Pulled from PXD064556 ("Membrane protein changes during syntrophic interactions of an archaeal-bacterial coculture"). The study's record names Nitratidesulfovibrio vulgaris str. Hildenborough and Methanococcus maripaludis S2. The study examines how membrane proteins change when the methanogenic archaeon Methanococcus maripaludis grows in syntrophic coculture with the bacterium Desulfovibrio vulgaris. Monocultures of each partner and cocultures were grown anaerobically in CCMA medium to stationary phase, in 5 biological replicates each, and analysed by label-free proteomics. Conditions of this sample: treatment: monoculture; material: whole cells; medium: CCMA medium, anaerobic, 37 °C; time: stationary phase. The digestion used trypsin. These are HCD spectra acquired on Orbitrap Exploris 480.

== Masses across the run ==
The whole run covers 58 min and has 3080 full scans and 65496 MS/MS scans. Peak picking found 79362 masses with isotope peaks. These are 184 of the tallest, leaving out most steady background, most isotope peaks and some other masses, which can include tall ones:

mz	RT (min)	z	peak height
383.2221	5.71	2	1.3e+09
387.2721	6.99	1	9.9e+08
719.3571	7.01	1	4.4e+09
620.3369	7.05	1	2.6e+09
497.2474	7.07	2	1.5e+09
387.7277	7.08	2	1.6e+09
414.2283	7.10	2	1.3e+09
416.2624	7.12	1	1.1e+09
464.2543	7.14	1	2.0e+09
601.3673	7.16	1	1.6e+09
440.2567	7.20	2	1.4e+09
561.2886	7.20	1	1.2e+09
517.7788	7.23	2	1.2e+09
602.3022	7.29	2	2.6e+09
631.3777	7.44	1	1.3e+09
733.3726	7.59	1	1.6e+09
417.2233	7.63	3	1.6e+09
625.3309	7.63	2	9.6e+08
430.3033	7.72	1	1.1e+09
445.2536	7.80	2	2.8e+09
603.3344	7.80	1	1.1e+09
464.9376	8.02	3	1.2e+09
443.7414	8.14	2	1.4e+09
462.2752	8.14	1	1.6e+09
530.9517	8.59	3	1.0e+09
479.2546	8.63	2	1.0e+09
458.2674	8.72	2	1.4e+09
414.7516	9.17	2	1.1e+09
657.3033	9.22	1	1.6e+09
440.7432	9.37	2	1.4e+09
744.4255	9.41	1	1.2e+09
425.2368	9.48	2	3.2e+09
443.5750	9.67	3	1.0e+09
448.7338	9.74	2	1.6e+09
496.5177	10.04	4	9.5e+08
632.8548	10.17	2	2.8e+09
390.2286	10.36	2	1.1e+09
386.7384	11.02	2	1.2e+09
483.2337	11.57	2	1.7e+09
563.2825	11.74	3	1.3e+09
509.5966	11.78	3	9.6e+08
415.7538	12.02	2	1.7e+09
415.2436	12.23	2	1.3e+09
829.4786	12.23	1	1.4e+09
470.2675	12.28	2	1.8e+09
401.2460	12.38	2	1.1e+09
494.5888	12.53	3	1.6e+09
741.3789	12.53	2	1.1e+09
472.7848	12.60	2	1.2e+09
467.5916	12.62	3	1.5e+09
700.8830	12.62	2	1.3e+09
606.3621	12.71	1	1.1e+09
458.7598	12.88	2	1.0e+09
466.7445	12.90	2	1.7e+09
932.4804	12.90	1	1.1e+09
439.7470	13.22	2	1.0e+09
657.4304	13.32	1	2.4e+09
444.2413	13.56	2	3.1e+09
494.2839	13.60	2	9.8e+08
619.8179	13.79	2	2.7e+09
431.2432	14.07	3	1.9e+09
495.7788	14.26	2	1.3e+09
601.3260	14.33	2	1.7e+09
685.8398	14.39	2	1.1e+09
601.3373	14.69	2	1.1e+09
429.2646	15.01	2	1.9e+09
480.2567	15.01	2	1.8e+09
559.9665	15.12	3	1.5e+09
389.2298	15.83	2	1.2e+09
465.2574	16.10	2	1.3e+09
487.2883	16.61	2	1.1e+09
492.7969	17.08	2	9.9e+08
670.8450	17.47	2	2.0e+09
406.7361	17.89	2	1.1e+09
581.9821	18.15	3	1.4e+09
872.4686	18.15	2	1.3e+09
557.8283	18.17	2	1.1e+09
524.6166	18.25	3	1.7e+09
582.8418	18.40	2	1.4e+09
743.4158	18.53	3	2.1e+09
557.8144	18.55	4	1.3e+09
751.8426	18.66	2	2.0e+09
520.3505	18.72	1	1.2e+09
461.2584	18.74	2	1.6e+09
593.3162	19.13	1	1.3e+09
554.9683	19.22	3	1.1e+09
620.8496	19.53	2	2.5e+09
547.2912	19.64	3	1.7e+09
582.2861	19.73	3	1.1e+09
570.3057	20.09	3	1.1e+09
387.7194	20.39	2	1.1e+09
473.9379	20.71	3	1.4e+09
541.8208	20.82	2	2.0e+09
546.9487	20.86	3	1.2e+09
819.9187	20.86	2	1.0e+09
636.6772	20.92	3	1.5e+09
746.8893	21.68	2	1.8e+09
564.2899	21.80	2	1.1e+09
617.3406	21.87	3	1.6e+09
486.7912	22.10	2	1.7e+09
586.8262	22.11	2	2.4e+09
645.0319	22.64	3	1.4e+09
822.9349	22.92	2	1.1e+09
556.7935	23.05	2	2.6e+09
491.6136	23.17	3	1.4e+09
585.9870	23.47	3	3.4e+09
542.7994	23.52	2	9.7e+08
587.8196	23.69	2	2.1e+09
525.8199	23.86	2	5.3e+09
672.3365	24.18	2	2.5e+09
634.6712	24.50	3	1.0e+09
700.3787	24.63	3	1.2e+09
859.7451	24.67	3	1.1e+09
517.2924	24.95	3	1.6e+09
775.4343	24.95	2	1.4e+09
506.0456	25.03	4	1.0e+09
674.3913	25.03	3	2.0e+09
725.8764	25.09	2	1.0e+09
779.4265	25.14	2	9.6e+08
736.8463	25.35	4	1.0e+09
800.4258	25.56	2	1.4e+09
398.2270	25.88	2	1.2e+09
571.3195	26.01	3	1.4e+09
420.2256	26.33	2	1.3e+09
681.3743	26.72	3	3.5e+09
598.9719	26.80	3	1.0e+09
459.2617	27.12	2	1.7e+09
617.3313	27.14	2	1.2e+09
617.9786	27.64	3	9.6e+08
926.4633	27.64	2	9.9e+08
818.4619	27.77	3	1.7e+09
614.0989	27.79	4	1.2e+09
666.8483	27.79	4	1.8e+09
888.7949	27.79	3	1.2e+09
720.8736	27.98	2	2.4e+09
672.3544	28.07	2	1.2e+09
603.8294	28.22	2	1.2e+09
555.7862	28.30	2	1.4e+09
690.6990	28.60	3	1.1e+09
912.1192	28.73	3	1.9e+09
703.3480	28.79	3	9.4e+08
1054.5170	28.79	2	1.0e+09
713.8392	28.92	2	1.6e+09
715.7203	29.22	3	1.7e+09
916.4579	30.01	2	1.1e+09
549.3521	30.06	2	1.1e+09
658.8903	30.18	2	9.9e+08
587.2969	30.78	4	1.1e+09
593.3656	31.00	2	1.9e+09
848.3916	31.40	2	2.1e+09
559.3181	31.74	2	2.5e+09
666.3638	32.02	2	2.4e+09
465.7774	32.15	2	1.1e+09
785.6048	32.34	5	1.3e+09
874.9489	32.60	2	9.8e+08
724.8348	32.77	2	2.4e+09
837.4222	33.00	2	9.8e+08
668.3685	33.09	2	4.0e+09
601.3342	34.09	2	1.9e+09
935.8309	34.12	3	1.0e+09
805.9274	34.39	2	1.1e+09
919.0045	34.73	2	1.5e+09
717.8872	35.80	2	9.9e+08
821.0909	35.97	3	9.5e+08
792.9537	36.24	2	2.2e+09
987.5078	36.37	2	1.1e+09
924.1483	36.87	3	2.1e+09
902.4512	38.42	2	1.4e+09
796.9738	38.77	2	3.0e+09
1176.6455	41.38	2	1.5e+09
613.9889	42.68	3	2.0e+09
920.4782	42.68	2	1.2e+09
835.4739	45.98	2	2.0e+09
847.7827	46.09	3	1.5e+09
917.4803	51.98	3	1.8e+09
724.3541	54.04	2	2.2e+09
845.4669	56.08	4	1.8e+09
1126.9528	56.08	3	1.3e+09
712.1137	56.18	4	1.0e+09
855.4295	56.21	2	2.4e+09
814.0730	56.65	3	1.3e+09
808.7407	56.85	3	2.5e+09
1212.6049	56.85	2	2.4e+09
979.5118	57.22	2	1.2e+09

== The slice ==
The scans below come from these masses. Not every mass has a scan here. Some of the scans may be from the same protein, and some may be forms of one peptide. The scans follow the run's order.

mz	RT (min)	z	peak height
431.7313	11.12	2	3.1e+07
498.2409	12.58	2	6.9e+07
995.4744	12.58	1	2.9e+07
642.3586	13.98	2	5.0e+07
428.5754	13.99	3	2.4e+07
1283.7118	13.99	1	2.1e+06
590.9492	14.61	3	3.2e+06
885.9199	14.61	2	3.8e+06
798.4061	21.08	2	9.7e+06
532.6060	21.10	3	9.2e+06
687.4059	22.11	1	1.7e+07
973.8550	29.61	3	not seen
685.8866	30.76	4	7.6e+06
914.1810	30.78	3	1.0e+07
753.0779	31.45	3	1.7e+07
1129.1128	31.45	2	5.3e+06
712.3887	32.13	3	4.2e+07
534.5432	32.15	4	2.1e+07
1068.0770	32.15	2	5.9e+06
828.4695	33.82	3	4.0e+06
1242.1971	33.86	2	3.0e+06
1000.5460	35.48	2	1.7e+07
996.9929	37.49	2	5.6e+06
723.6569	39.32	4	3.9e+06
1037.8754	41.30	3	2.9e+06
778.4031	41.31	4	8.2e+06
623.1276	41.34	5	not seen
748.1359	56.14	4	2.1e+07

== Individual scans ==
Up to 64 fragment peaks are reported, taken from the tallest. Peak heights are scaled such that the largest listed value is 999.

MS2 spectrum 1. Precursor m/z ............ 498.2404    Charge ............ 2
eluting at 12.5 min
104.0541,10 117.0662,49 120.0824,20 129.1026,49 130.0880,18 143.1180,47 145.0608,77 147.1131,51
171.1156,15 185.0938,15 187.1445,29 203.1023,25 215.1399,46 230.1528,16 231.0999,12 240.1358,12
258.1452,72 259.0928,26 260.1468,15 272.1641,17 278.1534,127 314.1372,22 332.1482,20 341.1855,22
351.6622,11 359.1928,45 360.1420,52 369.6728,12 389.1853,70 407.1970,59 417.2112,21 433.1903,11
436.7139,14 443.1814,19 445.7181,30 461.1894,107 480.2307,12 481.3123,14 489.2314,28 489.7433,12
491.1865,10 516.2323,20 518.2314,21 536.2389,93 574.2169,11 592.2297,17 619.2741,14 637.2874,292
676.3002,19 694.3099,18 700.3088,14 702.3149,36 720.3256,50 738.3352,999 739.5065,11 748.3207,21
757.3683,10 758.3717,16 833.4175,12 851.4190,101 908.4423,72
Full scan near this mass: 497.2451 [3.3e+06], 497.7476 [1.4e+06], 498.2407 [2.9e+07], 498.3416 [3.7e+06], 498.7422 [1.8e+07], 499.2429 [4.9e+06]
Peak identities:
mz,ion
147.1131,y1
278.1534,y2
407.1970,y3
536.2389,y4
637.2874,y5
738.3352,y6
369.6728,y6(2+)
851.4190,y7
908.4423,y8
145.0608,b2
258.1452,b3
359.1928,b4
129.1026,y1-H2O
130.0880,y1-NH3
389.1853,y3-H2O
518.2314,y4-H2O
619.2741,y5-H2O
720.3256,y6-H2O
417.2112,y7-H2O(2+)
445.7181,y8-H2O(2+)
240.1358,b3-H2O
341.1855,b4-H2O
117.0662,a2
230.1528,a3
489.2314,precursor-H2O(2+)
185.0938,int TT-H2O
187.1445,int IT-CO
203.1023,int TT
215.1399,int IT
231.0999,int TE
259.0928,int EE
314.1372,int TTE-H2O
332.1482,int TTE
360.1420,int TEE
461.1894,int TTEE
104.0541,imm(M)
Leading candidate: SGITTEEMK
Conf.: very strong
Protein: Phosphomethylpyrimidine synthase (thiC, P61428)

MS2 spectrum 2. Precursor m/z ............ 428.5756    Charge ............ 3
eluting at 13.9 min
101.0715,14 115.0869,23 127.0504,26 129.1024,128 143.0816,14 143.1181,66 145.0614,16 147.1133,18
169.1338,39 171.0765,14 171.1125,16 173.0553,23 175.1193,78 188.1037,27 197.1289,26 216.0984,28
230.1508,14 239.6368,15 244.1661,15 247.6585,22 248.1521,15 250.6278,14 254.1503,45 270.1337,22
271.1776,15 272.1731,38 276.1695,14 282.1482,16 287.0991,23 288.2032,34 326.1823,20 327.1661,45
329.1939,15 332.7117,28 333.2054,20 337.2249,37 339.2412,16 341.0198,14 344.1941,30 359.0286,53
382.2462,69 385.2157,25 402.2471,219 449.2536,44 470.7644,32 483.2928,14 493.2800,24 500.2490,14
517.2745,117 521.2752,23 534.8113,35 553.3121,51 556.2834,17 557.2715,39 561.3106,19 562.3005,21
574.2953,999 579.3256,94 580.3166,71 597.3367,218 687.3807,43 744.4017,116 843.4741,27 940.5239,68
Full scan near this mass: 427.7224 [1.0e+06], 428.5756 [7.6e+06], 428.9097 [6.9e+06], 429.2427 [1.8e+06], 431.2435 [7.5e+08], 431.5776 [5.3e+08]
Peak identities:
mz,ion
175.1193,y1
288.2032,y2
402.2471,y3
517.2745,y4
574.2953,y5
687.3807,y6
744.4017,y7
843.4741,y8
940.5239,y9
470.7644,y9(2+)
534.8113,y10(2+)
216.0984,b2
344.1941,b3
597.3367,b6
271.1776,y2-NH3
500.2490,y4-NH3
250.6278,y4-NH3(2+)
556.2834,y5-H2O
557.2715,y5-NH3
326.1823,b3-H2O
327.1661,b3-NH3
579.3256,b6-H2O
188.1037,a2
143.1181,int GI-CO
145.0614,int GD-CO
169.1338,int PV-CO
171.1125,int GI
173.0553,int GD
197.1289,int PV
230.1508,int TK
254.1503,int PVG
287.0991,int GDN
382.2462,int KPVG
Leading candidate: NTKPVGIGDNLR
Conf.: very strong
Protein: Phosphomethylpyrimidine synthase (thiC, P61428)

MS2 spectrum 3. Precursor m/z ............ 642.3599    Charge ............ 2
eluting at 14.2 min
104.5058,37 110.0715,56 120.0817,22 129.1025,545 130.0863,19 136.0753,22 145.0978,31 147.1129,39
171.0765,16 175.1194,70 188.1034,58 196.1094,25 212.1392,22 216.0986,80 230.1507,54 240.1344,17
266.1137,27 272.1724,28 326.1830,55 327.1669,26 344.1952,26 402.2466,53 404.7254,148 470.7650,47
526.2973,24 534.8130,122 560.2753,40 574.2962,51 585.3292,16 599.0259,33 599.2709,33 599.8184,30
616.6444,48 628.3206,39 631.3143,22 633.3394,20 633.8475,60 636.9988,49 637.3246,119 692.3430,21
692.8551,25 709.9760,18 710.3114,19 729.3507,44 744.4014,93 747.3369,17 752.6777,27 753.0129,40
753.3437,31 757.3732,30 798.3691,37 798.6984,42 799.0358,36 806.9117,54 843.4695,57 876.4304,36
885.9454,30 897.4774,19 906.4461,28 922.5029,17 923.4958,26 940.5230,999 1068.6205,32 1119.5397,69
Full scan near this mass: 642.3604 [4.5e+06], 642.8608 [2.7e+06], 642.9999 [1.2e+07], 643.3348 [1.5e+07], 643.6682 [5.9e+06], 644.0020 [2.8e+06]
The same neutral mass as scan 2, at another charge and at about the same time. The peaks in common include that scan's y1, y3, y5, y7, y8, y9, y9(2+) and y10(2+).
Peak identities:
mz,ion
175.1194,y1
402.2466,y3
574.2962,y5
744.4014,y7
843.4695,y8
940.5230,y9
470.7650,y9(2+)
1068.6205,y10
534.8130,y10(2+)
216.0986,b2
344.1952,b3
923.4958,y9-NH3
526.2973,y10-NH3(2+)
326.1830,b3-H2O
327.1669,b3-NH3
188.1034,a2
633.8475,precursor-NH3(2+)
212.1392,int TK-H2O
230.1507,int TK
Leading candidate: NTKPVGIGDNLR
Conf.: very strong
Protein: Phosphomethylpyrimidine synthase (thiC, P61428)

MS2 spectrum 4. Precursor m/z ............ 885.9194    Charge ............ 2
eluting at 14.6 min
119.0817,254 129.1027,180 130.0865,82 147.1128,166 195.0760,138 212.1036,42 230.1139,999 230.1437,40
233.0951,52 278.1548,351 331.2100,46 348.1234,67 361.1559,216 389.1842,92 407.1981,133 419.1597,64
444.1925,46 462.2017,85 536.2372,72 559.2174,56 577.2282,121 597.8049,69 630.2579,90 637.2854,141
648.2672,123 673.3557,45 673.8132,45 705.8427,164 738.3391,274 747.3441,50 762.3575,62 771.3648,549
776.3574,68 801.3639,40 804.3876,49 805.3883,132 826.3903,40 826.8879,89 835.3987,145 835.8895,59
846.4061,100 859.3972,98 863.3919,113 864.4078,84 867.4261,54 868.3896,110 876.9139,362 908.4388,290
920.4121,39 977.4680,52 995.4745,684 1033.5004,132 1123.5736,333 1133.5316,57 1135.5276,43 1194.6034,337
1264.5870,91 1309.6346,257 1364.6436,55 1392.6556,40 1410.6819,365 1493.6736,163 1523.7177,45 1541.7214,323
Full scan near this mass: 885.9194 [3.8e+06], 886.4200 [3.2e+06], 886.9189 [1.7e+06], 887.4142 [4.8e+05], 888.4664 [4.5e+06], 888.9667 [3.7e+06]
Compared with scan 1, this peptide measures about 775.36 Da heavier. Shared peaks include scan 1's y1, y2, y3, y4, y5, y6 and y8. Moved by the same mass: that scan's b2 to 920.4121 (b9 here), b3 to 1033.5004 (b10 here).
Peak identities:
mz,ion
147.1128,y1
278.1548,y2
407.1981,y3
536.2372,y4
637.2854,y5
738.3391,y6
908.4388,y8
995.4745,y9
1123.5736,y10
1194.6034,y11
597.8049,y11(2+)
1309.6346,y12
1410.6819,y13
705.8427,y13(2+)
1541.7214,y14
771.3648,y14(2+)
835.3987,y15(2+)
230.1139,b2
361.1559,b3
462.2017,b4
577.2282,b5
648.2672,b6
776.3574,b7
863.3919,b8
920.4121,b9
1033.5004,b10
1364.6436,b13
1493.6736,b14
747.3441,b14(2+)
129.1027,y1-H2O
130.0865,y1-NH3
389.1842,y3-H2O
977.4680,y9-H2O
1392.6556,y13-H2O
1523.7177,y14-H2O
762.3575,y14-H2O(2+)
826.3903,y15-H2O(2+)
826.8879,y15-NH3(2+)
212.1036,b2-H2O
444.1925,b4-H2O
559.2174,b5-H2O
630.2579,b6-H2O
673.8132,b13-H2O(2+)
876.9139,precursor-H2O(2+)
233.0951,int MT
348.1234,int MTD
419.1597,int MTDA
Leading candidate: TQMTDAKSGITTEEMK
Conf.: very strong
Protein: Phosphomethylpyrimidine synthase (thiC, P61428)

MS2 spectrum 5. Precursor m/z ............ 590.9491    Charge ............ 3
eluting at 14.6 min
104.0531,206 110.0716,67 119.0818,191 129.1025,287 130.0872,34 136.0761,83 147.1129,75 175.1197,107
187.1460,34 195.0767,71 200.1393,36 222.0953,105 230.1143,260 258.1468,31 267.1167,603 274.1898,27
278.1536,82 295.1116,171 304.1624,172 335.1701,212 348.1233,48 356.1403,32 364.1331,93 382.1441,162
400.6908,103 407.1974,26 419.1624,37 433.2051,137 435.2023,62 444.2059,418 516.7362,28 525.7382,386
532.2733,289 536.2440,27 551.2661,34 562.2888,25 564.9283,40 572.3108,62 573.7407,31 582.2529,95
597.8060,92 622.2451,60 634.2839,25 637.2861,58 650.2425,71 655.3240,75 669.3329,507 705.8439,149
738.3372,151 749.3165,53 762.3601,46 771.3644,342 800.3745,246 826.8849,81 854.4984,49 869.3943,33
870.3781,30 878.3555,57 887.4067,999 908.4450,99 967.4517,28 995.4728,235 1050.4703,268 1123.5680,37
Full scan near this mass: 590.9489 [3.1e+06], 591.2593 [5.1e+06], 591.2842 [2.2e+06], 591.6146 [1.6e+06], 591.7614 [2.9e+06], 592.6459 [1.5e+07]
Same neutral mass as scan 4, at another charge and at about the same time. Recurring here: scan 4's y5, y6, y8, y9, y10, y11(2+), y13(2+) and y14(2+).
Peak identities:
mz,ion
147.1129,y1
278.1536,y2
407.1974,y3
536.2440,y4
637.2861,y5
738.3372,y6
908.4450,y8
995.4728,y9
1123.5680,y10
562.2888,y10(2+)
597.8060,y11(2+)
655.3240,y12(2+)
705.8439,y13(2+)
771.3644,y14(2+)
230.1143,b2
129.1025,y1-H2O
130.0872,y1-NH3
762.3601,y14-H2O(2+)
826.8849,y15-NH3(2+)
258.1468,int SGI
348.1233,int MTD
419.1624,int MTDA
104.0531,imm(M)
Leading candidate: TQMTDAKSGITTEEMK
Conf.: very strong
Protein: Phosphomethylpyrimidine synthase (thiC, P61428)
Likely co-fragmented peptide: MYSMHVEER/2 at m/z 591.26, with y1 175.1197, b2 295.1116, y2 304.1624, b3 382.1441, y3 433.2051, y4 532.2733, b5 650.2425, y5 669.3329, b6 749.3165, y6 800.3745, b7 878.3555, y7 887.4067, y8 1050.4703

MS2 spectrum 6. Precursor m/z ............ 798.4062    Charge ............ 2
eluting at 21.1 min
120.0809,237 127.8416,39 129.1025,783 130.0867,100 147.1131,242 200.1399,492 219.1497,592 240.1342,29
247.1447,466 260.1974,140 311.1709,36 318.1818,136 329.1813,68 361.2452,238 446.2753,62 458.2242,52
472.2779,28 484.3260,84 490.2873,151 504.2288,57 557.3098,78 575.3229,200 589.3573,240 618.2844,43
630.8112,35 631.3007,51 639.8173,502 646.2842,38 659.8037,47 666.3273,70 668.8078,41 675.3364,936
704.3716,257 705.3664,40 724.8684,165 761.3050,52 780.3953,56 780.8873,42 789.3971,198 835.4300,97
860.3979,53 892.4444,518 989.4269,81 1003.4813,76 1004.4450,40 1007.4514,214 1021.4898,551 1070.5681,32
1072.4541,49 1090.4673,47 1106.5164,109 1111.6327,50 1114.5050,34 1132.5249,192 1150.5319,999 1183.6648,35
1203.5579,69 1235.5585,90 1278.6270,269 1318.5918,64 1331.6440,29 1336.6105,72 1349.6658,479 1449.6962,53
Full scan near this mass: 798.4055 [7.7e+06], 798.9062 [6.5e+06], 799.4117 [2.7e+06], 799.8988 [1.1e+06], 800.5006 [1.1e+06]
Peak identities:
mz,ion
147.1131,y1
260.1974,y2
361.2452,y3
490.2873,y4
589.3573,y5
835.4300,y7
892.4444,y8
1021.4898,y9
1150.5319,y10
1278.6270,y11
639.8173,y11(2+)
1349.6658,y12
675.3364,y12(2+)
724.8684,y13(2+)
247.1447,b2
318.1818,b3
446.2753,b4
575.3229,b5
1007.4514,b9
504.2288,b9(2+)
1106.5164,b10
1235.5585,b11
618.2844,b11(2+)
1336.6105,b12
668.8078,b12(2+)
1449.6962,b13
129.1025,y1-H2O
130.0867,y1-NH3
472.2779,y4-H2O
1003.4813,y9-H2O
1132.5249,y10-H2O
630.8112,y11-H2O(2+)
631.3007,y11-NH3(2+)
1331.6440,y12-H2O
666.3273,y12-H2O(2+)
557.3098,b5-H2O
1318.5918,b12-H2O
659.8037,b12-H2O(2+)
219.1497,a2
789.3971,precursor-H2O(2+)
200.1399,int AK
311.1709,int AKE-H2O
329.1813,int AKE
458.2242,int AKEE
120.0809,imm(F)
Leading candidate: FVAKEEGMDVETLK
Conf.: very strong
Protein: Phosphomethylpyrimidine synthase (thiC, P61428)

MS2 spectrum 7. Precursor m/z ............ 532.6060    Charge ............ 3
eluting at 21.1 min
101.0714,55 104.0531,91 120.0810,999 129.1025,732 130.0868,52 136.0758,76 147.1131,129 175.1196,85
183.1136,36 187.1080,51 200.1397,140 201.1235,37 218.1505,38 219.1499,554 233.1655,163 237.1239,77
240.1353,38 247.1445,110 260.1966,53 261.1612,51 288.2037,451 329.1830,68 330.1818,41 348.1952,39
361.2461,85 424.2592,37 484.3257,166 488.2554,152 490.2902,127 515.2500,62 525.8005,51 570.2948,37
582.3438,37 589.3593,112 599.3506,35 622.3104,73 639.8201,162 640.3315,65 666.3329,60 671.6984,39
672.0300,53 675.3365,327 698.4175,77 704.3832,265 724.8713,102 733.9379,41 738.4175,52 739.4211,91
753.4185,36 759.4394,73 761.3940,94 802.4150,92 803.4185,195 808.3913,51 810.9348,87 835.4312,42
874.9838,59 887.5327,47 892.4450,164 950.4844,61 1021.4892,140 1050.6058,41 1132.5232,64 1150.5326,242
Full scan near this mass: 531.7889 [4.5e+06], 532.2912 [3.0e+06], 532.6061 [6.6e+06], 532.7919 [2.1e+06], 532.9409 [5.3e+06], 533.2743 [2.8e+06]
The same neutral mass as scan 6, in a different charge state and at about the same time. The peaks in common include that scan's y5, y7, y8, y9, y10, y11(2+), y12(2+) and y13(2+).
Peak identities:
mz,ion
147.1131,y1
260.1966,y2
361.2461,y3
490.2902,y4
589.3593,y5
704.3832,y6
835.4312,y7
892.4450,y8
1021.4892,y9
1150.5326,y10
639.8201,y11(2+)
675.3365,y12(2+)
724.8713,y13(2+)
247.1445,b2
761.3940,b7
129.1025,y1-H2O
130.0868,y1-NH3
1132.5232,y10-H2O
666.3329,y12-H2O(2+)
219.1499,a2
200.1397,int AK
329.1830,int AKE
104.0531,imm(M)
120.0810,imm(F)
Leading candidate: FVAKEEGMDVETLK
Conf.: very strong
Protein: Phosphomethylpyrimidine synthase (thiC, P61428)

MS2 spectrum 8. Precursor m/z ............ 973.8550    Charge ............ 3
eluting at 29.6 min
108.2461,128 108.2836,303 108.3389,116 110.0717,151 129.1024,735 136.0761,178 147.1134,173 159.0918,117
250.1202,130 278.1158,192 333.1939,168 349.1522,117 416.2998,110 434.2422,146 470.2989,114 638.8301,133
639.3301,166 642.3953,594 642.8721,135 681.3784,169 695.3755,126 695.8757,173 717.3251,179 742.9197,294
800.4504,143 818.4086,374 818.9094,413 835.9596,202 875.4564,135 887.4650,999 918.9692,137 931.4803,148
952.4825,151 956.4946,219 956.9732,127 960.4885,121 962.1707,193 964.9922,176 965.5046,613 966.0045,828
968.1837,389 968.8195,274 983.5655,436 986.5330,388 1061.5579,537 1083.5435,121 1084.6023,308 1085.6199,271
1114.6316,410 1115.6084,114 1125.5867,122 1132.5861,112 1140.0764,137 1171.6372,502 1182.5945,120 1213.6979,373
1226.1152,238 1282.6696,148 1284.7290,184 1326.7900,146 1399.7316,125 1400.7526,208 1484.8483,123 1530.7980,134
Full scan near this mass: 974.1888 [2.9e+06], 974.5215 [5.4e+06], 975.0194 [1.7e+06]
Peak identities:
mz,ion
147.1134,y1
416.2998,y3
642.3953,y5
983.5655,y9
1171.6372,y11
1284.7290,y12
642.8721,y12(2+)
1530.7980,y14
470.2989,b4
638.8301,b12(2+)
695.3755,b13(2+)
818.4086,b15(2+)
129.1024,y1-H2O
136.0761,imm(Y)
639.3301,b12(2+) isotope
695.8757,b13(2+) isotope
818.9094,b15(2+) isotope
Leading candidate: KVEISNKYGADAIMDLSTGGNLPEIRK
Conf.: strong
Protein: Phosphomethylpyrimidine synthase (thiC, P61428)

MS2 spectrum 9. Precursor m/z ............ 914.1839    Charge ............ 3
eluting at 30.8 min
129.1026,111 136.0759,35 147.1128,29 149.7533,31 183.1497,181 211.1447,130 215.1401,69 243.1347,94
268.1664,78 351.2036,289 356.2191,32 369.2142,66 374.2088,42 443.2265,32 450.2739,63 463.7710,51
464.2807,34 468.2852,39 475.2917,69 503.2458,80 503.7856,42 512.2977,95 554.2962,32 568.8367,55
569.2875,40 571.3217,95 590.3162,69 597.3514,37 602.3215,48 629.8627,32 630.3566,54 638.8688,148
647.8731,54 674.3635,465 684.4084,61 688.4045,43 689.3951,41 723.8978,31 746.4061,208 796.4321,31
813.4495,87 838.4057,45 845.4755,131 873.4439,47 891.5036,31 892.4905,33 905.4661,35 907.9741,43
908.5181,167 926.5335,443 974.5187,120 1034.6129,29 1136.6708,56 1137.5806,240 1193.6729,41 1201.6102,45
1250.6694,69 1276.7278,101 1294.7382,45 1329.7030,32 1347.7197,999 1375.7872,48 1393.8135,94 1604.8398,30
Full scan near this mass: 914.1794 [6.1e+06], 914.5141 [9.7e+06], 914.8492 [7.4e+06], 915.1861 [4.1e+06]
Peak identities:
mz,ion
147.1128,y1
475.2917,y4
590.3162,y5
746.4061,y7
845.4755,y8
974.5187,y9
1137.5806,y10
1250.6694,y11
1347.7197,y12
674.3635,y12(2+)
723.8978,y13(2+)
243.1347,b2
356.2191,b3
813.4495,b7
926.5335,b8
463.7710,b8(2+)
512.2977,b9(2+)
1136.6708,b10
568.8367,b10(2+)
597.3514,b11(2+)
1294.7382,b12
647.8731,b12(2+)
1393.8135,b13
129.1026,y1-H2O
1329.7030,y12-H2O
503.7856,b9-NH3(2+)
1276.7278,b12-H2O
638.8688,b12-H2O(2+)
1375.7872,b13-H2O
688.4045,b13-H2O(2+)
215.1401,a2
183.1497,int LP-CO
211.1447,int LP
268.1664,int PIG
369.2142,int PIGT
374.2088,int PIY
443.2265,int NTNL
468.2852,int PIGTV
602.3215,int PIYEV
136.0759,imm(Y)
Leading candidate: EIIKNTNLPIGTVPIYEVGVDAKEK
Conf.: very strong
Protein: Phosphomethylpyrimidine synthase (thiC, P61428)

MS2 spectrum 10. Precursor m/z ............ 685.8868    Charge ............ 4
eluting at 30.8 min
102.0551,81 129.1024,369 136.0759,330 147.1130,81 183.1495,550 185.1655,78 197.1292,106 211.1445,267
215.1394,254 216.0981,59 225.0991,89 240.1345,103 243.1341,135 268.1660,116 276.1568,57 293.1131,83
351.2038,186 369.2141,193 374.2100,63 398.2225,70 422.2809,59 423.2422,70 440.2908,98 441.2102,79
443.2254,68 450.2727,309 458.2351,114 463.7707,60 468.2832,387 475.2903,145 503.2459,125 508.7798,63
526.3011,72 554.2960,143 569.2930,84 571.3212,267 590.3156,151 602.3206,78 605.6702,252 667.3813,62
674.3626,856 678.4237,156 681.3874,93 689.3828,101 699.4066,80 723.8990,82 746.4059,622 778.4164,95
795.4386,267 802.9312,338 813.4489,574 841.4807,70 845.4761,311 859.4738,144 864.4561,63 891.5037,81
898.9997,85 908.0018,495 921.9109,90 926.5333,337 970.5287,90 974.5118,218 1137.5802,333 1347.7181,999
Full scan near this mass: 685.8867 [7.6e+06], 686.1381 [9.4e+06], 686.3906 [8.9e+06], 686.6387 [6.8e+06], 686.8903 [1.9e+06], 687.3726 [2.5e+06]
Same neutral mass as scan 9, at another charge and at about the same time. Shared peaks include that scan's y5, y7, y8, y9, y10, y12, y12(2+) and y13(2+).
Peak identities:
mz,ion
147.1130,y1
276.1568,y2
475.2903,y4
590.3156,y5
689.3828,y6
746.4059,y7
845.4761,y8
423.2422,y8(2+)
974.5118,y9
1137.5802,y10
569.2930,y10(2+)
1347.7181,y12
674.3626,y12(2+)
723.8990,y13(2+)
802.9312,y15(2+)
859.4738,y16(2+)
908.0018,y17(2+)
605.6702,y17(3+)
243.1341,b2
699.4066,b6
813.4489,b7
926.5333,b8
463.7707,b8(2+)
129.1024,y1-H2O
898.9997,y17-H2O(2+)
795.4386,b7-H2O
398.2225,b7-H2O(2+)
102.0551,a1
215.1394,a2
183.1495,int LP-CO
197.1292,int VP
211.1445,int LP
216.0981,int NT
268.1660,int PIG
293.1131,int YE
369.2141,int PIGT
374.2100,int PIY
443.2254,int NTNL
458.2351,int KNTN
468.2832,int PIGTV
602.3206,int PIYEV
136.0759,imm(Y)
Leading candidate: EIIKNTNLPIGTVPIYEVGVDAKEK
Conf.: very strong
Protein: Phosphomethylpyrimidine synthase (thiC, P61428)

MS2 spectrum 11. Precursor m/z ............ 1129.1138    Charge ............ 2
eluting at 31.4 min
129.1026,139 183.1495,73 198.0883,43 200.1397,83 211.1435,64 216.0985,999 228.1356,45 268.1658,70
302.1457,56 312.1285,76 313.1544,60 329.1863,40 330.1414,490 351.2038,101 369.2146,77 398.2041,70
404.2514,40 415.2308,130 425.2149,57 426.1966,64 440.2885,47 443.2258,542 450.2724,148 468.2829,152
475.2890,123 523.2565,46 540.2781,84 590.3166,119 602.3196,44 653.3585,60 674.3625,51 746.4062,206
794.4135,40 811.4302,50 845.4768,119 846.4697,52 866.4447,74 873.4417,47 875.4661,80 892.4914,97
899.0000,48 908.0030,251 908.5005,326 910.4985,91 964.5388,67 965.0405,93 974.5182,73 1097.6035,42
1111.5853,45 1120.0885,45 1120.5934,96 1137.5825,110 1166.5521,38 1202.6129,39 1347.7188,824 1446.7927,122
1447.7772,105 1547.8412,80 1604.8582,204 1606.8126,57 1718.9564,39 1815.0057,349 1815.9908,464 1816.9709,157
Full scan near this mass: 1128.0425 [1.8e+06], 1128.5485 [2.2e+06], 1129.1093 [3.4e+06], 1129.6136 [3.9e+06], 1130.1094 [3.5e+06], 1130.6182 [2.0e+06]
Against scan 10, the neutral mass is about 483.31 Da lighter. The peaks in common include that scan's y5, y7, y8, y9, y10, y12, y12(2+) and y17(2+). Shifted by that mass: scan 10's b6 to 216.0985 (b2 here), b7 to 330.1414 (b3 here), b8 to 443.2258 (b4 here).
Peak identities:
mz,ion
404.2514,y3
475.2890,y4
590.3166,y5
746.4062,y7
845.4768,y8
974.5182,y9
1137.5825,y10
1347.7188,y12
674.3625,y12(2+)
1446.7927,y13
1547.8412,y14
1604.8582,y15
1815.0057,y17
908.0030,y17(2+)
964.5388,y18(2+)
216.0985,b2
330.1414,b3
443.2258,b4
540.2781,b5
653.3585,b6
811.4302,b8
910.4985,b9
129.1026,y1-H2O
899.0000,y17-H2O(2+)
198.0883,b2-H2O
312.1285,b3-H2O
425.2149,b4-H2O
426.1966,b4-NH3
523.2565,b5-NH3
794.4135,b8-NH3
892.4914,b9-H2O
302.1457,a3
415.2308,a4
1120.5934,precursor-NH3(2+)
183.1495,int LP-CO
200.1397,int AK
211.1435,int LP
228.1356,int NL
268.1658,int PIG
369.2146,int PIGT
468.2829,int PIGTV
602.3196,int PIYEV
908.5005,y17(2+) isotope
965.0405,y18(2+) isotope
Leading candidate: NTNLPIGTVPIYEVGVDAKEK
Conf.: very strong
Protein: Phosphomethylpyrimidine synthase (thiC, P61428)

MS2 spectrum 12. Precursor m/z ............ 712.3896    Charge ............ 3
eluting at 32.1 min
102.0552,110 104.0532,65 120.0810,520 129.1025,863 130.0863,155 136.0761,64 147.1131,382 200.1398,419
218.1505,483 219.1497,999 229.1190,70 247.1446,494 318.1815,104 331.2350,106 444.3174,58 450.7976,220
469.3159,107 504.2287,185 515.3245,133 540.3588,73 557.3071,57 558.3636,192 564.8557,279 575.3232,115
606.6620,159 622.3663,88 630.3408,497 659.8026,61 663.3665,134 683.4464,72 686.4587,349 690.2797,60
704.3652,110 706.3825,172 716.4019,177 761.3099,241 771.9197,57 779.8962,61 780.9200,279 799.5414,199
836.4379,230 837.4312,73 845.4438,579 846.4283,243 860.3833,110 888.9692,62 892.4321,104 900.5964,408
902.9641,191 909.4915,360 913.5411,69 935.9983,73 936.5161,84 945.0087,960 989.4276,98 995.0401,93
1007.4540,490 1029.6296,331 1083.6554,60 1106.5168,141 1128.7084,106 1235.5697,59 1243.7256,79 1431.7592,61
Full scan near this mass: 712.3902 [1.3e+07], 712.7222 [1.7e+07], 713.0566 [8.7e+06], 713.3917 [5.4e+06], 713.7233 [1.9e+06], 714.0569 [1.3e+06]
Relative to scan 6, this peptide measures about 539.35 Da heavier. Recurring here: that scan's b2, b3, b5, b9, b9(2+), b10, b11 and y1. Shifted by that mass, divided by the ion's charge: that scan's y2 to 799.5414 (y7 here), y3 to 900.5964 (y8 here), y4 to 1029.6296 (y9 here), y5 to 1128.7084 (y10 here), y11(2+) to 909.4915 (y16(2+) here).
Peak identities:
mz,ion
147.1131,y1
218.1505,y2
331.2350,y3
444.3174,y4
558.3636,y5
686.4587,y6
799.5414,y7
900.5964,y8
450.7976,y8(2+)
1029.6296,y9
515.3245,y9(2+)
1128.7084,y10
564.8557,y10(2+)
1243.7256,y11
622.3663,y11(2+)
716.4019,y13(2+)
780.9200,y14(2+)
845.4438,y15(2+)
909.4915,y16(2+)
606.6620,y16(3+)
945.0087,y17(2+)
630.3408,y17(3+)
663.3665,y18(3+)
247.1446,b2
318.1815,b3
575.3232,b5
704.3652,b6
892.4321,b8
1007.4540,b9
504.2287,b9(2+)
1106.5168,b10
1235.5697,b11
846.4283,b15(2+)
902.9641,b16(2+)
995.0401,b18(2+)
129.1025,y1-H2O
130.0863,y1-NH3
200.1398,y2-H2O
771.9197,y14-H2O(2+)
836.4379,y15-H2O(2+)
935.9983,y17-H2O(2+)
557.3071,b5-H2O
989.4276,b9-H2O
659.8026,b12-H2O(2+)
219.1497,a2
706.3825,precursor-H2O(3+)
229.1190,int VE
469.3159,int LKNL
102.0552,imm(E)
104.0532,imm(M)
120.0810,imm(F)
Leading candidate: FVAKEEGMDVETLKNLIAK
Conf.: very strong
Protein: Phosphomethylpyrimidine synthase (thiC, P61428)

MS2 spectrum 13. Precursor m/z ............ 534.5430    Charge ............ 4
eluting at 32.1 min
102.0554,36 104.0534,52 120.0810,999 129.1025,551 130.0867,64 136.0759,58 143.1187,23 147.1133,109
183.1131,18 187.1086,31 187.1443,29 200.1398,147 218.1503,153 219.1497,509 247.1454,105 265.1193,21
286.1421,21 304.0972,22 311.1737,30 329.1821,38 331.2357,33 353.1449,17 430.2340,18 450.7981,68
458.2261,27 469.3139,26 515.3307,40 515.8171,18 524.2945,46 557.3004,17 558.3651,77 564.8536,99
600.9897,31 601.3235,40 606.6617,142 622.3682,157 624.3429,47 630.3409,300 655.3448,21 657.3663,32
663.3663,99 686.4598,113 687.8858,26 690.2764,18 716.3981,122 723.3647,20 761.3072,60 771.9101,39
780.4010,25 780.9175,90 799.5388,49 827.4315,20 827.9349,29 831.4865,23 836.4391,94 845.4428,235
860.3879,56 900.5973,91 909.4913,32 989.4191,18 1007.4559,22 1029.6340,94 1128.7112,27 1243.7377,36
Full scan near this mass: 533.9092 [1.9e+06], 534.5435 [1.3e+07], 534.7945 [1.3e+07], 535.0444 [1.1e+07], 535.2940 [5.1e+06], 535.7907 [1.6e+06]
Same neutral mass as scan 12, in a different charge state and at about the same time. The peaks in common include scan 12's y11(2+), y13(2+), y14(2+), y15(2+), y16(2+), y16(3+), y17(3+) and y18(3+).
Peak identities:
mz,ion
147.1133,y1
218.1503,y2
331.2357,y3
558.3651,y5
686.4598,y6
799.5388,y7
900.5973,y8
450.7981,y8(2+)
1029.6340,y9
1128.7112,y10
564.8536,y10(2+)
1243.7377,y11
622.3682,y11(2+)
687.8858,y12(2+)
716.3981,y13(2+)
780.9175,y14(2+)
845.4428,y15(2+)
909.4913,y16(2+)
606.6617,y16(3+)
630.3409,y17(3+)
663.3663,y18(3+)
247.1454,b2
1007.4559,b9
129.1025,y1-H2O
130.0867,y1-NH3
200.1398,y2-H2O
771.9101,y14-H2O(2+)
836.4391,y15-H2O(2+)
780.4010,b14-H2O(2+)
219.1497,a2
304.0972,int GMD
311.1737,int AKE-H2O
329.1821,int AKE
458.2261,int AKEE
469.3139,int LKNL
102.0554,imm(E)
104.0534,imm(M)
120.0810,imm(F)
Leading candidate: FVAKEEGMDVETLKNLIAK
Conf.: very strong
Protein: Phosphomethylpyrimidine synthase (thiC, P61428)

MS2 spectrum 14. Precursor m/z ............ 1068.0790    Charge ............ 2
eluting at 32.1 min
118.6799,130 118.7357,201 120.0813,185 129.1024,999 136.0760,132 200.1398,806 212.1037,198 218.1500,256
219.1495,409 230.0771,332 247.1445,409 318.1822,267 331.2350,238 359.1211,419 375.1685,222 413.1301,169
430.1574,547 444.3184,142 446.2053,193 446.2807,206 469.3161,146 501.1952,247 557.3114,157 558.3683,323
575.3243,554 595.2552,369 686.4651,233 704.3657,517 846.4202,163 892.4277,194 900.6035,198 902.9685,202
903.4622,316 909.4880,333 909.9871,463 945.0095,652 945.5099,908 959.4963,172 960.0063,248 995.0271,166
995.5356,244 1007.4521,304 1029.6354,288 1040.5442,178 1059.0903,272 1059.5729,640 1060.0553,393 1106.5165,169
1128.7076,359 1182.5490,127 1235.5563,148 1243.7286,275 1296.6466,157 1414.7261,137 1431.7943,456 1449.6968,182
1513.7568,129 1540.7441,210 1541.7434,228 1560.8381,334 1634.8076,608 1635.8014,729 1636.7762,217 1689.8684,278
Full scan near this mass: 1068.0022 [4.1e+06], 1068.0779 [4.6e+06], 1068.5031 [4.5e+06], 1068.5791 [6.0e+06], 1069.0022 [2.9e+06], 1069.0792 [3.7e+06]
The same neutral mass as scan 13, in a different charge state and at about the same time. The peaks in common include that scan's y3, y5, y6, y8, y9, y10, y11 and y16(2+).
Peak identities:
mz,ion
218.1500,y2
331.2350,y3
444.3184,y4
558.3683,y5
686.4651,y6
900.6035,y8
1029.6354,y9
1128.7076,y10
1243.7286,y11
1431.7943,y13
1560.8381,y14
1689.8684,y15
909.4880,y16(2+)
945.0095,y17(2+)
247.1445,b2
318.1822,b3
446.2807,b4
575.3243,b5
704.3657,b6
892.4277,b8
1007.4521,b9
1106.5165,b10
1235.5563,b11
1449.6968,b13
846.4202,b15(2+)
902.9685,b16(2+)
959.4963,b17(2+)
995.0271,b18(2+)
129.1024,y1-H2O
200.1398,y2-H2O
557.3114,b5-H2O
219.1495,a2
1059.0903,precursor-H2O(2+)
1059.5729,precursor-NH3(2+)
469.3161,int LKNL
120.0813,imm(F)
903.4622,b16(2+) isotope
909.9871,y16(2+) isotope
945.5099,y17(2+) isotope
960.0063,b17(2+) isotope
995.5356,b18(2+) isotope
Leading candidate: FVAKEEGMDVETLKNLIAK
Conf.: very strong
Protein: Phosphomethylpyrimidine synthase (thiC, P61428)

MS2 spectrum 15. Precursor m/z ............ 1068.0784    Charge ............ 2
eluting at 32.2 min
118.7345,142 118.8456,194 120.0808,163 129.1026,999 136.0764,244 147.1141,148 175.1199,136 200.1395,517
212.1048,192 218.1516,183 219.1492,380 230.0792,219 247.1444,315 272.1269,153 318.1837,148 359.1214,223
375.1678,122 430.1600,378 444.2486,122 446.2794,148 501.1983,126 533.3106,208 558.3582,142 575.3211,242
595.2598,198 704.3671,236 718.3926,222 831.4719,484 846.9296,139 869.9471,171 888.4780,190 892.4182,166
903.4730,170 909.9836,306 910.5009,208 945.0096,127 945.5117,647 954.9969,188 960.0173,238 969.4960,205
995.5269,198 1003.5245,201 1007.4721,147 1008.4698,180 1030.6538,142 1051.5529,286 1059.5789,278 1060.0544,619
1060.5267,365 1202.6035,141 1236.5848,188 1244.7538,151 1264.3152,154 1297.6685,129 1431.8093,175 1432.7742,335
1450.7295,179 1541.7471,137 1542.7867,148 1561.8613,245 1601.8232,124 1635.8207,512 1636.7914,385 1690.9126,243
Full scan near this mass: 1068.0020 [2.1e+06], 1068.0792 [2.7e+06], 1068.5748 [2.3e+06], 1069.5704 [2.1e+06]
Same neutral mass as scan 13, in a different charge state and at about the same time. The peaks in common include scan 13's b2, b9, y1, y2 and y5.
Peak identities:
mz,ion
147.1141,y1
218.1516,y2
558.3582,y5
1431.8093,y13
945.0096,y17(2+)
247.1444,b2
318.1837,b3
446.2794,b4
575.3211,b5
704.3671,b6
892.4182,b8
1007.4721,b9
129.1026,y1-H2O
200.1395,y2-H2O
219.1492,a2
1059.5789,precursor-NH3(2+)
120.0808,imm(F)
1008.4698,b9 isotope
Leading candidate: FVAKEEGMDVETLKNLIAK
Conf.: very strong
Protein: Phosphomethylpyrimidine synthase (thiC, P61428)

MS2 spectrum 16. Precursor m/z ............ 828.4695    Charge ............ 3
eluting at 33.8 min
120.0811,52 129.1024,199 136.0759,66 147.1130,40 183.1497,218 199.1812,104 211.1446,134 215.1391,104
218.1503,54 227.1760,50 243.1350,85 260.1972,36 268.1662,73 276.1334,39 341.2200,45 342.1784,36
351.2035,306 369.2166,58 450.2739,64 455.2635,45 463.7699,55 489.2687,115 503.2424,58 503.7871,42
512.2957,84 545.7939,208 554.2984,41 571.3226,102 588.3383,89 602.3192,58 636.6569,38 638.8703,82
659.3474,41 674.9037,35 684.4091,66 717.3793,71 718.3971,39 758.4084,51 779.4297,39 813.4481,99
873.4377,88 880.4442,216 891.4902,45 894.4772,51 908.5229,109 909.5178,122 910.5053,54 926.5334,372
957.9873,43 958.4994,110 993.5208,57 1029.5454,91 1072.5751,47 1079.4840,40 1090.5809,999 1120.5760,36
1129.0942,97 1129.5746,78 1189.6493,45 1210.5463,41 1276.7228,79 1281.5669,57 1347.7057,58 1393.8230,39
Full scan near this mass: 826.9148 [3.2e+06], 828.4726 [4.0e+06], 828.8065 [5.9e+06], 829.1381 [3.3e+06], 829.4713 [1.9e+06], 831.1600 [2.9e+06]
Against scan 10, the neutral mass is about 257.13 Da lighter. Recurring here: scan 10's b2, b7, b8, b8(2+) and y1. Moved by the same mass: that scan's y7 to 489.2687 (y5 here), y8 to 588.3383 (y6 here), y9 to 717.3793 (y7 here), y10 to 880.4442 (y8 here), y12 to 1090.5809 (y10 here).
Peak identities:
mz,ion
147.1130,y1
218.1503,y2
489.2687,y5
588.3383,y6
717.3793,y7
880.4442,y8
993.5208,y9
1090.5809,y10
545.7939,y10(2+)
1189.6493,y11
779.4297,y15(2+)
243.1350,b2
813.4481,b7
926.5334,b8
463.7699,b8(2+)
512.2957,b9(2+)
129.1024,y1-H2O
1072.5751,y10-H2O
908.5229,b8-H2O
503.7871,b9-NH3(2+)
1276.7228,b12-H2O
638.8703,b12-H2O(2+)
215.1391,a2
183.1497,int LP-CO
211.1446,int LP
268.1662,int PIG
369.2166,int PIGT
602.3192,int PIYEV
136.0759,imm(Y)
Leading candidate: EIIKNTNLPIGTVPIYEVGVDAK
Conf.: very strong
Protein: Phosphomethylpyrimidine synthase (thiC, P61428)
Likely co-fragmented peptide: LLNNIQELAMANKPVDSEIELK/3 at m/z 828.12, with b2 227.1760, y2 260.1972, b3 341.2200, b4 455.2635, y6 718.3971, y9 1029.5454

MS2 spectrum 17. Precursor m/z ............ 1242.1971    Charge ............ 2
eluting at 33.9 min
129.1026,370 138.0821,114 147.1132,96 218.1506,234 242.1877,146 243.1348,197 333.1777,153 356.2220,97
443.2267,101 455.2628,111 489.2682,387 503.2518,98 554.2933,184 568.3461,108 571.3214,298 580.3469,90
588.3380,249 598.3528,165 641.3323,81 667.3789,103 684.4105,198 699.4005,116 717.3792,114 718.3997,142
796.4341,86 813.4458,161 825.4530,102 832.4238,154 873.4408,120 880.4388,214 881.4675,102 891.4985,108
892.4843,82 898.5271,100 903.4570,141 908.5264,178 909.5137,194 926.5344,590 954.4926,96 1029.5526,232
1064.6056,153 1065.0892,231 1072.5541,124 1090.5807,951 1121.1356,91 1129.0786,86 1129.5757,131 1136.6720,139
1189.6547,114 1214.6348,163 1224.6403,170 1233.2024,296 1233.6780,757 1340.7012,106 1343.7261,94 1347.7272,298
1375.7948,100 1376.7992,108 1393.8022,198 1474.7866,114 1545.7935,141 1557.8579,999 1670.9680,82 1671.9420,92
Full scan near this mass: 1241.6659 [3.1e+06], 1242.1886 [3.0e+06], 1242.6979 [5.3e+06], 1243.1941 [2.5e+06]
The same neutral mass as scan 16, at another charge and at about the same time. Recurring here: that scan's y1, y2, y5, y6, y7, y8, y10 and y11.
Peak identities:
mz,ion
147.1132,y1
218.1506,y2
333.1777,y3
489.2682,y5
588.3380,y6
717.3792,y7
880.4388,y8
1090.5807,y10
1189.6547,y11
1347.7272,y13
1557.8579,y15
1064.6056,y20(2+)
1121.1356,y21(2+)
243.1348,b2
356.2220,b3
598.3528,b5
699.4005,b6
813.4458,b7
926.5344,b8
1136.6720,b10
1393.8022,b13
129.1026,y1-H2O
1072.5541,y10-H2O
580.3469,b5-H2O
796.4341,b7-NH3
908.5264,b8-H2O
909.5137,b8-NH3
1375.7948,b13-H2O
1376.7992,b13-NH3
1233.2024,precursor-H2O(2+)
1233.6780,precursor-NH3(2+)
242.1877,int IK
443.2267,int NTNL
503.2518,int PIYE
Leading candidate: EIIKNTNLPIGTVPIYEVGVDAK
Conf.: very strong
Protein: Phosphomethylpyrimidine synthase (thiC, P61428)

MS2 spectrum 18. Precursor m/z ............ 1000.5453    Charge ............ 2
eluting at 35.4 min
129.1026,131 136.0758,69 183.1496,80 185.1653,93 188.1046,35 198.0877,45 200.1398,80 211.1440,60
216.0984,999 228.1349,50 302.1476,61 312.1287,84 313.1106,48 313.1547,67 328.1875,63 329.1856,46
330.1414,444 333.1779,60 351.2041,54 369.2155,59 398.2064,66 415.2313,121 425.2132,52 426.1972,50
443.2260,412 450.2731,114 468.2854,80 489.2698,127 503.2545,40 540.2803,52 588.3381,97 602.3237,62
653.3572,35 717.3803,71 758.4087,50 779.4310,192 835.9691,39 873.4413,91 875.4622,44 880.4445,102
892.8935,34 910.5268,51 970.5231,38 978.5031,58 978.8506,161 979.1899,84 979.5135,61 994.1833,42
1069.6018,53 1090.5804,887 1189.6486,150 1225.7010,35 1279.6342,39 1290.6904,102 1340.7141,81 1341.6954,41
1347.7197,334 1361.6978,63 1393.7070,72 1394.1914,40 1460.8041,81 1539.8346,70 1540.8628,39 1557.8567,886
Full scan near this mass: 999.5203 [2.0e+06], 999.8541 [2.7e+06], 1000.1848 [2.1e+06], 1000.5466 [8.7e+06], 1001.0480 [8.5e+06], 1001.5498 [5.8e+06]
Against scan 11, the neutral mass is about 257.14 Da lighter. The peaks in common include that scan's b2, b3, b4, b5 and b6. Shifted by that mass: that scan's y5 to 333.1779 (y3 here), y7 to 489.2698 (y5 here), y8 to 588.3381 (y6 here), y9 to 717.3803 (y7 here), y10 to 880.4445 (y8 here).
Peak identities:
mz,ion
333.1779,y3
489.2698,y5
588.3381,y6
717.3803,y7
880.4445,y8
1090.5804,y10
1189.6486,y11
1290.6904,y12
1347.7197,y13
1460.8041,y14
1557.8567,y15
779.4310,y15(2+)
835.9691,y16(2+)
216.0984,b2
330.1414,b3
443.2260,b4
540.2803,b5
653.3572,b6
129.1026,y1-H2O
200.1398,y2-H2O
1539.8346,y15-H2O
198.0877,b2-H2O
312.1287,b3-H2O
425.2132,b4-H2O
426.1972,b4-NH3
188.1046,a2
302.1476,a3
415.2313,a4
183.1496,int LP-CO
211.1440,int LP
228.1349,int NL
329.1856,int TNL
369.2155,int PIGT
468.2854,int PIGTV
503.2545,int PIYE
602.3237,int PIYEV
136.0758,imm(Y)
Leading candidate: NTNLPIGTVPIYEVGVDAK
Conf.: very strong
Protein: Phosphomethylpyrimidine synthase (thiC, P61428)

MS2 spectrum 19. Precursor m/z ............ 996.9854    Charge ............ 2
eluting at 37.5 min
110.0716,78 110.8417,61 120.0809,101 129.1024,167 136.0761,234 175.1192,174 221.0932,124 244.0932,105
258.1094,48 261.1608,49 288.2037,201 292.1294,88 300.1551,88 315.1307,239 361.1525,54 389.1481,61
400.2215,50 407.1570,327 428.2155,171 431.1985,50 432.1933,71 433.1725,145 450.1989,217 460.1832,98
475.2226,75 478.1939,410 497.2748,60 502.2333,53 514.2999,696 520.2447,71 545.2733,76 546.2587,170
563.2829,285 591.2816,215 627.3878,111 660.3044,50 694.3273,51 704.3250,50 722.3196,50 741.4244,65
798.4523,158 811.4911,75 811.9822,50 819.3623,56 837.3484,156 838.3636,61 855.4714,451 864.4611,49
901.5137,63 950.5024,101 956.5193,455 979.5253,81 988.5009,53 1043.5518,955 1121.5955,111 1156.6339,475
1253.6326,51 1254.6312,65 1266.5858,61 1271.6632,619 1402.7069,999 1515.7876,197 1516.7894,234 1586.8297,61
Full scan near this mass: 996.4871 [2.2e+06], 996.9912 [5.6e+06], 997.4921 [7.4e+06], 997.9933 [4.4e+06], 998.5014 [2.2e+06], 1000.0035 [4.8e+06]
Peak identities:
mz,ion
175.1192,y1
288.2037,y2
514.2999,y4
627.3878,y5
741.4244,y6
798.4523,y7
855.4714,y8
956.5193,y9
1043.5518,y10
1156.6339,y11
1271.6632,y12
1402.7069,y13
1515.7876,y14
1586.8297,y15
221.0932,b2
292.1294,b3
407.1570,b4
478.1939,b5
591.2816,b6
722.3196,b7
837.3484,b8
400.2215,y3-NH3
497.2748,y4-NH3
1254.6312,y12-NH3
389.1481,b4-H2O
460.1832,b5-H2O
450.1989,a5
563.2829,a6
694.3273,a7
244.0932,int GAD
258.1094,int ADA
300.1551,int DAI
315.1307,int GADA
431.1985,int DAIM
136.0761,imm(Y)
1516.7894,y14 isotope
Leading candidate: YGADAIMDLSTGGNLPEIR
Conf.: strong
Protein: Phosphomethylpyrimidine synthase (thiC, P61428)

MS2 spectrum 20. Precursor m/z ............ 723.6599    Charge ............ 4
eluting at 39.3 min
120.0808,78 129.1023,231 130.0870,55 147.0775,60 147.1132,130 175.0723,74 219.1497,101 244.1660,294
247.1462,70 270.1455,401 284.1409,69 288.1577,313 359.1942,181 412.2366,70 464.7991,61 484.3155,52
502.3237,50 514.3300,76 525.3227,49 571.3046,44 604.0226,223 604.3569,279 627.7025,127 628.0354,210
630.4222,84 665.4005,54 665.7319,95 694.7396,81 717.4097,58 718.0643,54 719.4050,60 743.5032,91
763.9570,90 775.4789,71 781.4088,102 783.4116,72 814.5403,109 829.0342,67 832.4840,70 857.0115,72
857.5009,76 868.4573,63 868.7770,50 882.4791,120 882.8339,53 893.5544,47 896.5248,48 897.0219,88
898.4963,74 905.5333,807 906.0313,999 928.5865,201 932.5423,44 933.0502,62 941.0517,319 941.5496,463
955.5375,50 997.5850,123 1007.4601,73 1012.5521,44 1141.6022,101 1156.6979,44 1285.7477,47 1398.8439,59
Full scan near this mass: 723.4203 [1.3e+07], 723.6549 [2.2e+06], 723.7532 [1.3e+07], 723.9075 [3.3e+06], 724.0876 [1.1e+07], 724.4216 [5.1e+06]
Compared with scan 12, this peptide measures about 756.46 Da heavier. Shared peaks include that scan's b2, b9 and y1. Shifted by that mass, divided by the ion's charge: that scan's y8(2+) to 829.0342 (y15(2+) here), y9(2+) to 893.5544 (y16(2+) here), y17(3+) to 882.4791 (y24(3+) here).
Peak identities:
mz,ion
147.1132,y1
244.1660,y2
775.4789,y7
829.0342,y15(2+)
893.5544,y16(2+)
882.4791,y24(3+)
247.1462,b2
288.1577,b5(2+)
1007.4601,b9
129.1023,y1-H2O
130.0870,y1-NH3
219.1497,a2
719.4050,precursor-NH3(4+)
120.0808,imm(F)
Leading candidate: FVAKEEGMDVETLKNLIAKGYVVIPK
Conf.: strong
Protein: Phosphomethylpyrimidine synthase (thiC, P61428)

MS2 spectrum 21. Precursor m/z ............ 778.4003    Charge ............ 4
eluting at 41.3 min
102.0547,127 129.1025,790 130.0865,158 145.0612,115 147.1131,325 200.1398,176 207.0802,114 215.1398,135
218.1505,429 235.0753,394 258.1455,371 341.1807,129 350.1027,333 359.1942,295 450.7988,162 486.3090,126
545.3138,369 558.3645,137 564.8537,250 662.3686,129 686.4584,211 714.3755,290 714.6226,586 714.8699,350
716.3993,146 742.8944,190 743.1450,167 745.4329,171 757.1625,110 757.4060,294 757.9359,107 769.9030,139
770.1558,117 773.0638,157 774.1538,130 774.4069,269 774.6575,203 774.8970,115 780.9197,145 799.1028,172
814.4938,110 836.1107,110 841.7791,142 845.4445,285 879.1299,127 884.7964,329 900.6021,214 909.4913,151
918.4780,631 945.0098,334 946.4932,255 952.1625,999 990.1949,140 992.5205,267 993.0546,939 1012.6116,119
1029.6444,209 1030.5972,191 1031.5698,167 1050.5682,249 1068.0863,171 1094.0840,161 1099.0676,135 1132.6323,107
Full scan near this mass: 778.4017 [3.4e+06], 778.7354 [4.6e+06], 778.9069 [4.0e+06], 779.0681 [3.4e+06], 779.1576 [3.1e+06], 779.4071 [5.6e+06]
Peak identities:
mz,ion
147.1131,y1
218.1505,y2
558.3645,y5
686.4584,y6
450.7988,y8(2+)
564.8537,y10(2+)
716.3993,y13(2+)
780.9197,y14(2+)
845.4445,y15(2+)
145.0612,b2
258.1455,b3
129.1025,y1-H2O
130.0865,y1-NH3
200.1398,y2-H2O
1012.6116,y9-NH3
102.0547,imm(E)
Leading candidate: SGIITEEMKFVAN(deam)EEGMDVETLKNLIAK
Conf.: moderate
Not ruled out: SGIITEEMKFVANEEGMDVETLKNLIAK picked at isotope +1 - very weak
Protein: a variant or close relative of Phosphomethylpyrimidine synthase (thiC, P61428)

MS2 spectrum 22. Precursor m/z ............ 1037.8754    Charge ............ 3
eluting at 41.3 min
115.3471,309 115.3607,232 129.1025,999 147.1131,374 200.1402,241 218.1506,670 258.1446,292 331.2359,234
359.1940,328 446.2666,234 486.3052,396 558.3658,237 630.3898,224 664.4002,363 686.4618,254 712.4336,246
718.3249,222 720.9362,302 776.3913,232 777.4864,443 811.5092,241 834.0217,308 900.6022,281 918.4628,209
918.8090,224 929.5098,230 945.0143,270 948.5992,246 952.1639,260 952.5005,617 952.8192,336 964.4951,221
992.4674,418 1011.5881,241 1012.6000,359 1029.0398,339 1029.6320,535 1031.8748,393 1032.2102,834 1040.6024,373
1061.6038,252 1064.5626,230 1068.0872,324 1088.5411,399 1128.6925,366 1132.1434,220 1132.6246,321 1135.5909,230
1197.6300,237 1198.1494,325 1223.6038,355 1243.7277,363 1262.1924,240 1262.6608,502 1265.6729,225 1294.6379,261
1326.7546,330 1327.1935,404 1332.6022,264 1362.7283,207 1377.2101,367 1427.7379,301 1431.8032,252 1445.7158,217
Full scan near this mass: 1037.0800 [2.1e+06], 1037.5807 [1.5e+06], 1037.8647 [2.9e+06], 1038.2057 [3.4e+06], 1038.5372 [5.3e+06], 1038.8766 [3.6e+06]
Compared with scan 12, the neutral mass is about 976.46 Da heavier. Shared peaks include scan 12's y3, y5, y6, y8, y9, y10, y11 and y17(2+). Shifted by that mass, divided by the ion's charge: that scan's b2 to 1223.6038 (b11 here), b3 to 1294.6379 (b12 here), b9(2+) to 992.4674 (b18(2+) here).
Peak identities:
mz,ion
147.1131,y1
218.1506,y2
331.2359,y3
558.3658,y5
686.4618,y6
900.6022,y8
1029.6320,y9
1128.6925,y10
1243.7277,y11
1431.8032,y13
945.0143,y17(2+)
1068.0872,y19(2+)
1132.1434,y20(2+)
1197.6300,y21(2+)
1377.2101,y24(2+)
1427.7379,y25(2+)
952.1639,y25(3+)
258.1446,b3
359.1940,b4
718.3249,b7
1223.6038,b11
1294.6379,b12
776.3913,b14(2+)
992.4674,b18(2+)
129.1025,y1-H2O
200.1402,y2-H2O
1012.6000,y9-NH3
1031.8748,precursor-H2O(3+)
1032.2102,precursor-NH3(3+)
952.5005,y25(3+) isotope
Leading candidate: SGITTEEMKFVAKEEGMDVETLKNLIAK
Conf.: very strong
Protein: Phosphomethylpyrimidine synthase (thiC, P61428)

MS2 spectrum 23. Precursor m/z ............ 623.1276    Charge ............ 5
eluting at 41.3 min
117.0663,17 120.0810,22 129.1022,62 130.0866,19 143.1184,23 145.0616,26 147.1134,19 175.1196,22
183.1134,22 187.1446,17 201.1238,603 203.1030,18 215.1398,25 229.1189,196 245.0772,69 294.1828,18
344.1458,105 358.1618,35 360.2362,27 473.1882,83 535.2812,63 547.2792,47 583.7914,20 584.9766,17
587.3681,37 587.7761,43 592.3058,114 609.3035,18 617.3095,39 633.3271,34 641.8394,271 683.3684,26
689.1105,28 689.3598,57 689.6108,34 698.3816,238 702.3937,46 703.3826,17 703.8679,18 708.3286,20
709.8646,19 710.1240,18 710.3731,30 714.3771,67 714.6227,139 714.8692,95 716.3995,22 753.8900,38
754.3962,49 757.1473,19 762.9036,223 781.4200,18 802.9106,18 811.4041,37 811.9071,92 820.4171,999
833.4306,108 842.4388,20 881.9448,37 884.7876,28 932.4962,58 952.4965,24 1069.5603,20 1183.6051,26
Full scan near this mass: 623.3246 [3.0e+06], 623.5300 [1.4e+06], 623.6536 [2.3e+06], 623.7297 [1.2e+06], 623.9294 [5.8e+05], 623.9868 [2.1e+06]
Peak identities:
mz,ion
147.1134,y1
716.3995,y13(2+)
884.7876,y23(3+)
145.0616,b2
129.1022,y1-H2O
130.0866,y1-NH3
201.1238,y2-NH3
117.0663,a2
120.0810,imm(F)
Leading candidate: SGITTEEMKFVAKEEGMDVETLKNLIAK
Conf.: weak
Protein: Phosphomethylpyrimidine synthase (thiC, P61428), if the peptide is right
Likely co-fragmented peptide: DLDEIVNHVMDNIGKR/3 at m/z 623.32, with y1 175.1196, b2 229.1189, b3 344.1458, y3 360.2362, b4 473.1882, y6 702.3937, y7 833.4306, y8 932.4962, y9 1069.5603, y10 1183.6051

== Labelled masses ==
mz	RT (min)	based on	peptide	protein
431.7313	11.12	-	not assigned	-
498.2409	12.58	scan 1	SGITTEEMK	thiC
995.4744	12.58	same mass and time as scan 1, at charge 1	SGITTEEMK	thiC
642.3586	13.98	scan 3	NTKPVGIGDNLR	thiC
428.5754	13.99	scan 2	NTKPVGIGDNLR	thiC
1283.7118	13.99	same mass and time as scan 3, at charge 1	NTKPVGIGDNLR	thiC
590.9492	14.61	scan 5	TQMTDAKSGITTEEMK	thiC
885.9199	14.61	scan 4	TQMTDAKSGITTEEMK	thiC
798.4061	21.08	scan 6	FVAKEEGMDVETLK	thiC
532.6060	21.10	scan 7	FVAKEEGMDVETLK	thiC
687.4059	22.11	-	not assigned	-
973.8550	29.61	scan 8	KVEISNKYGADAIMDLSTGGNLPEIRK	thiC
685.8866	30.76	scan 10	EIIKNTNLPIGTVPIYEVGVDAKEK	thiC
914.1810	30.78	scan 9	EIIKNTNLPIGTVPIYEVGVDAKEK	thiC
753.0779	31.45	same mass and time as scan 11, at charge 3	NTNLPIGTVPIYEVGVDAKEK	thiC
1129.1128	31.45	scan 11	NTNLPIGTVPIYEVGVDAKEK	thiC
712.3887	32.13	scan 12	FVAKEEGMDVETLKNLIAK	thiC
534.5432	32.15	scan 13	FVAKEEGMDVETLKNLIAK	thiC
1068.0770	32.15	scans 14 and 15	FVAKEEGMDVETLKNLIAK	thiC
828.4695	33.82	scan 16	EIIKNTNLPIGTVPIYEVGVDAK	thiC
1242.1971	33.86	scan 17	EIIKNTNLPIGTVPIYEVGVDAK	thiC
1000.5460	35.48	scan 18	NTNLPIGTVPIYEVGVDAK	thiC
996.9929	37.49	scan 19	YGADAIMDLSTGGNLPEIR	thiC
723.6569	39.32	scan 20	FVAKEEGMDVETLKNLIAKGYVVIPK	thiC
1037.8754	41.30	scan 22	SGITTEEMKFVAKEEGMDVETLKNLIAK	thiC
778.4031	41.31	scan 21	SGIITEEMKFVAN(deam)EEGMDVETLKNLIAK (uncertain)	a variant or close relative of thiC
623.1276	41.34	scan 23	SGITTEEMKFVAKEEGMDVETLKNLIAK (uncertain)	thiC, if the peptide is right
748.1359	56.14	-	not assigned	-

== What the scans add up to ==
- Scans 1, 2, 3, 4, 5, 6, 7, 8, 9, 10, 11, 12, 13, 14, 15, 16, 17, 18, 19, 20, 21 and 22: 14 peptides of Phosphomethylpyrimidine synthase (thiC, P61428) or of its close relatives. Scan 23 may belong here too.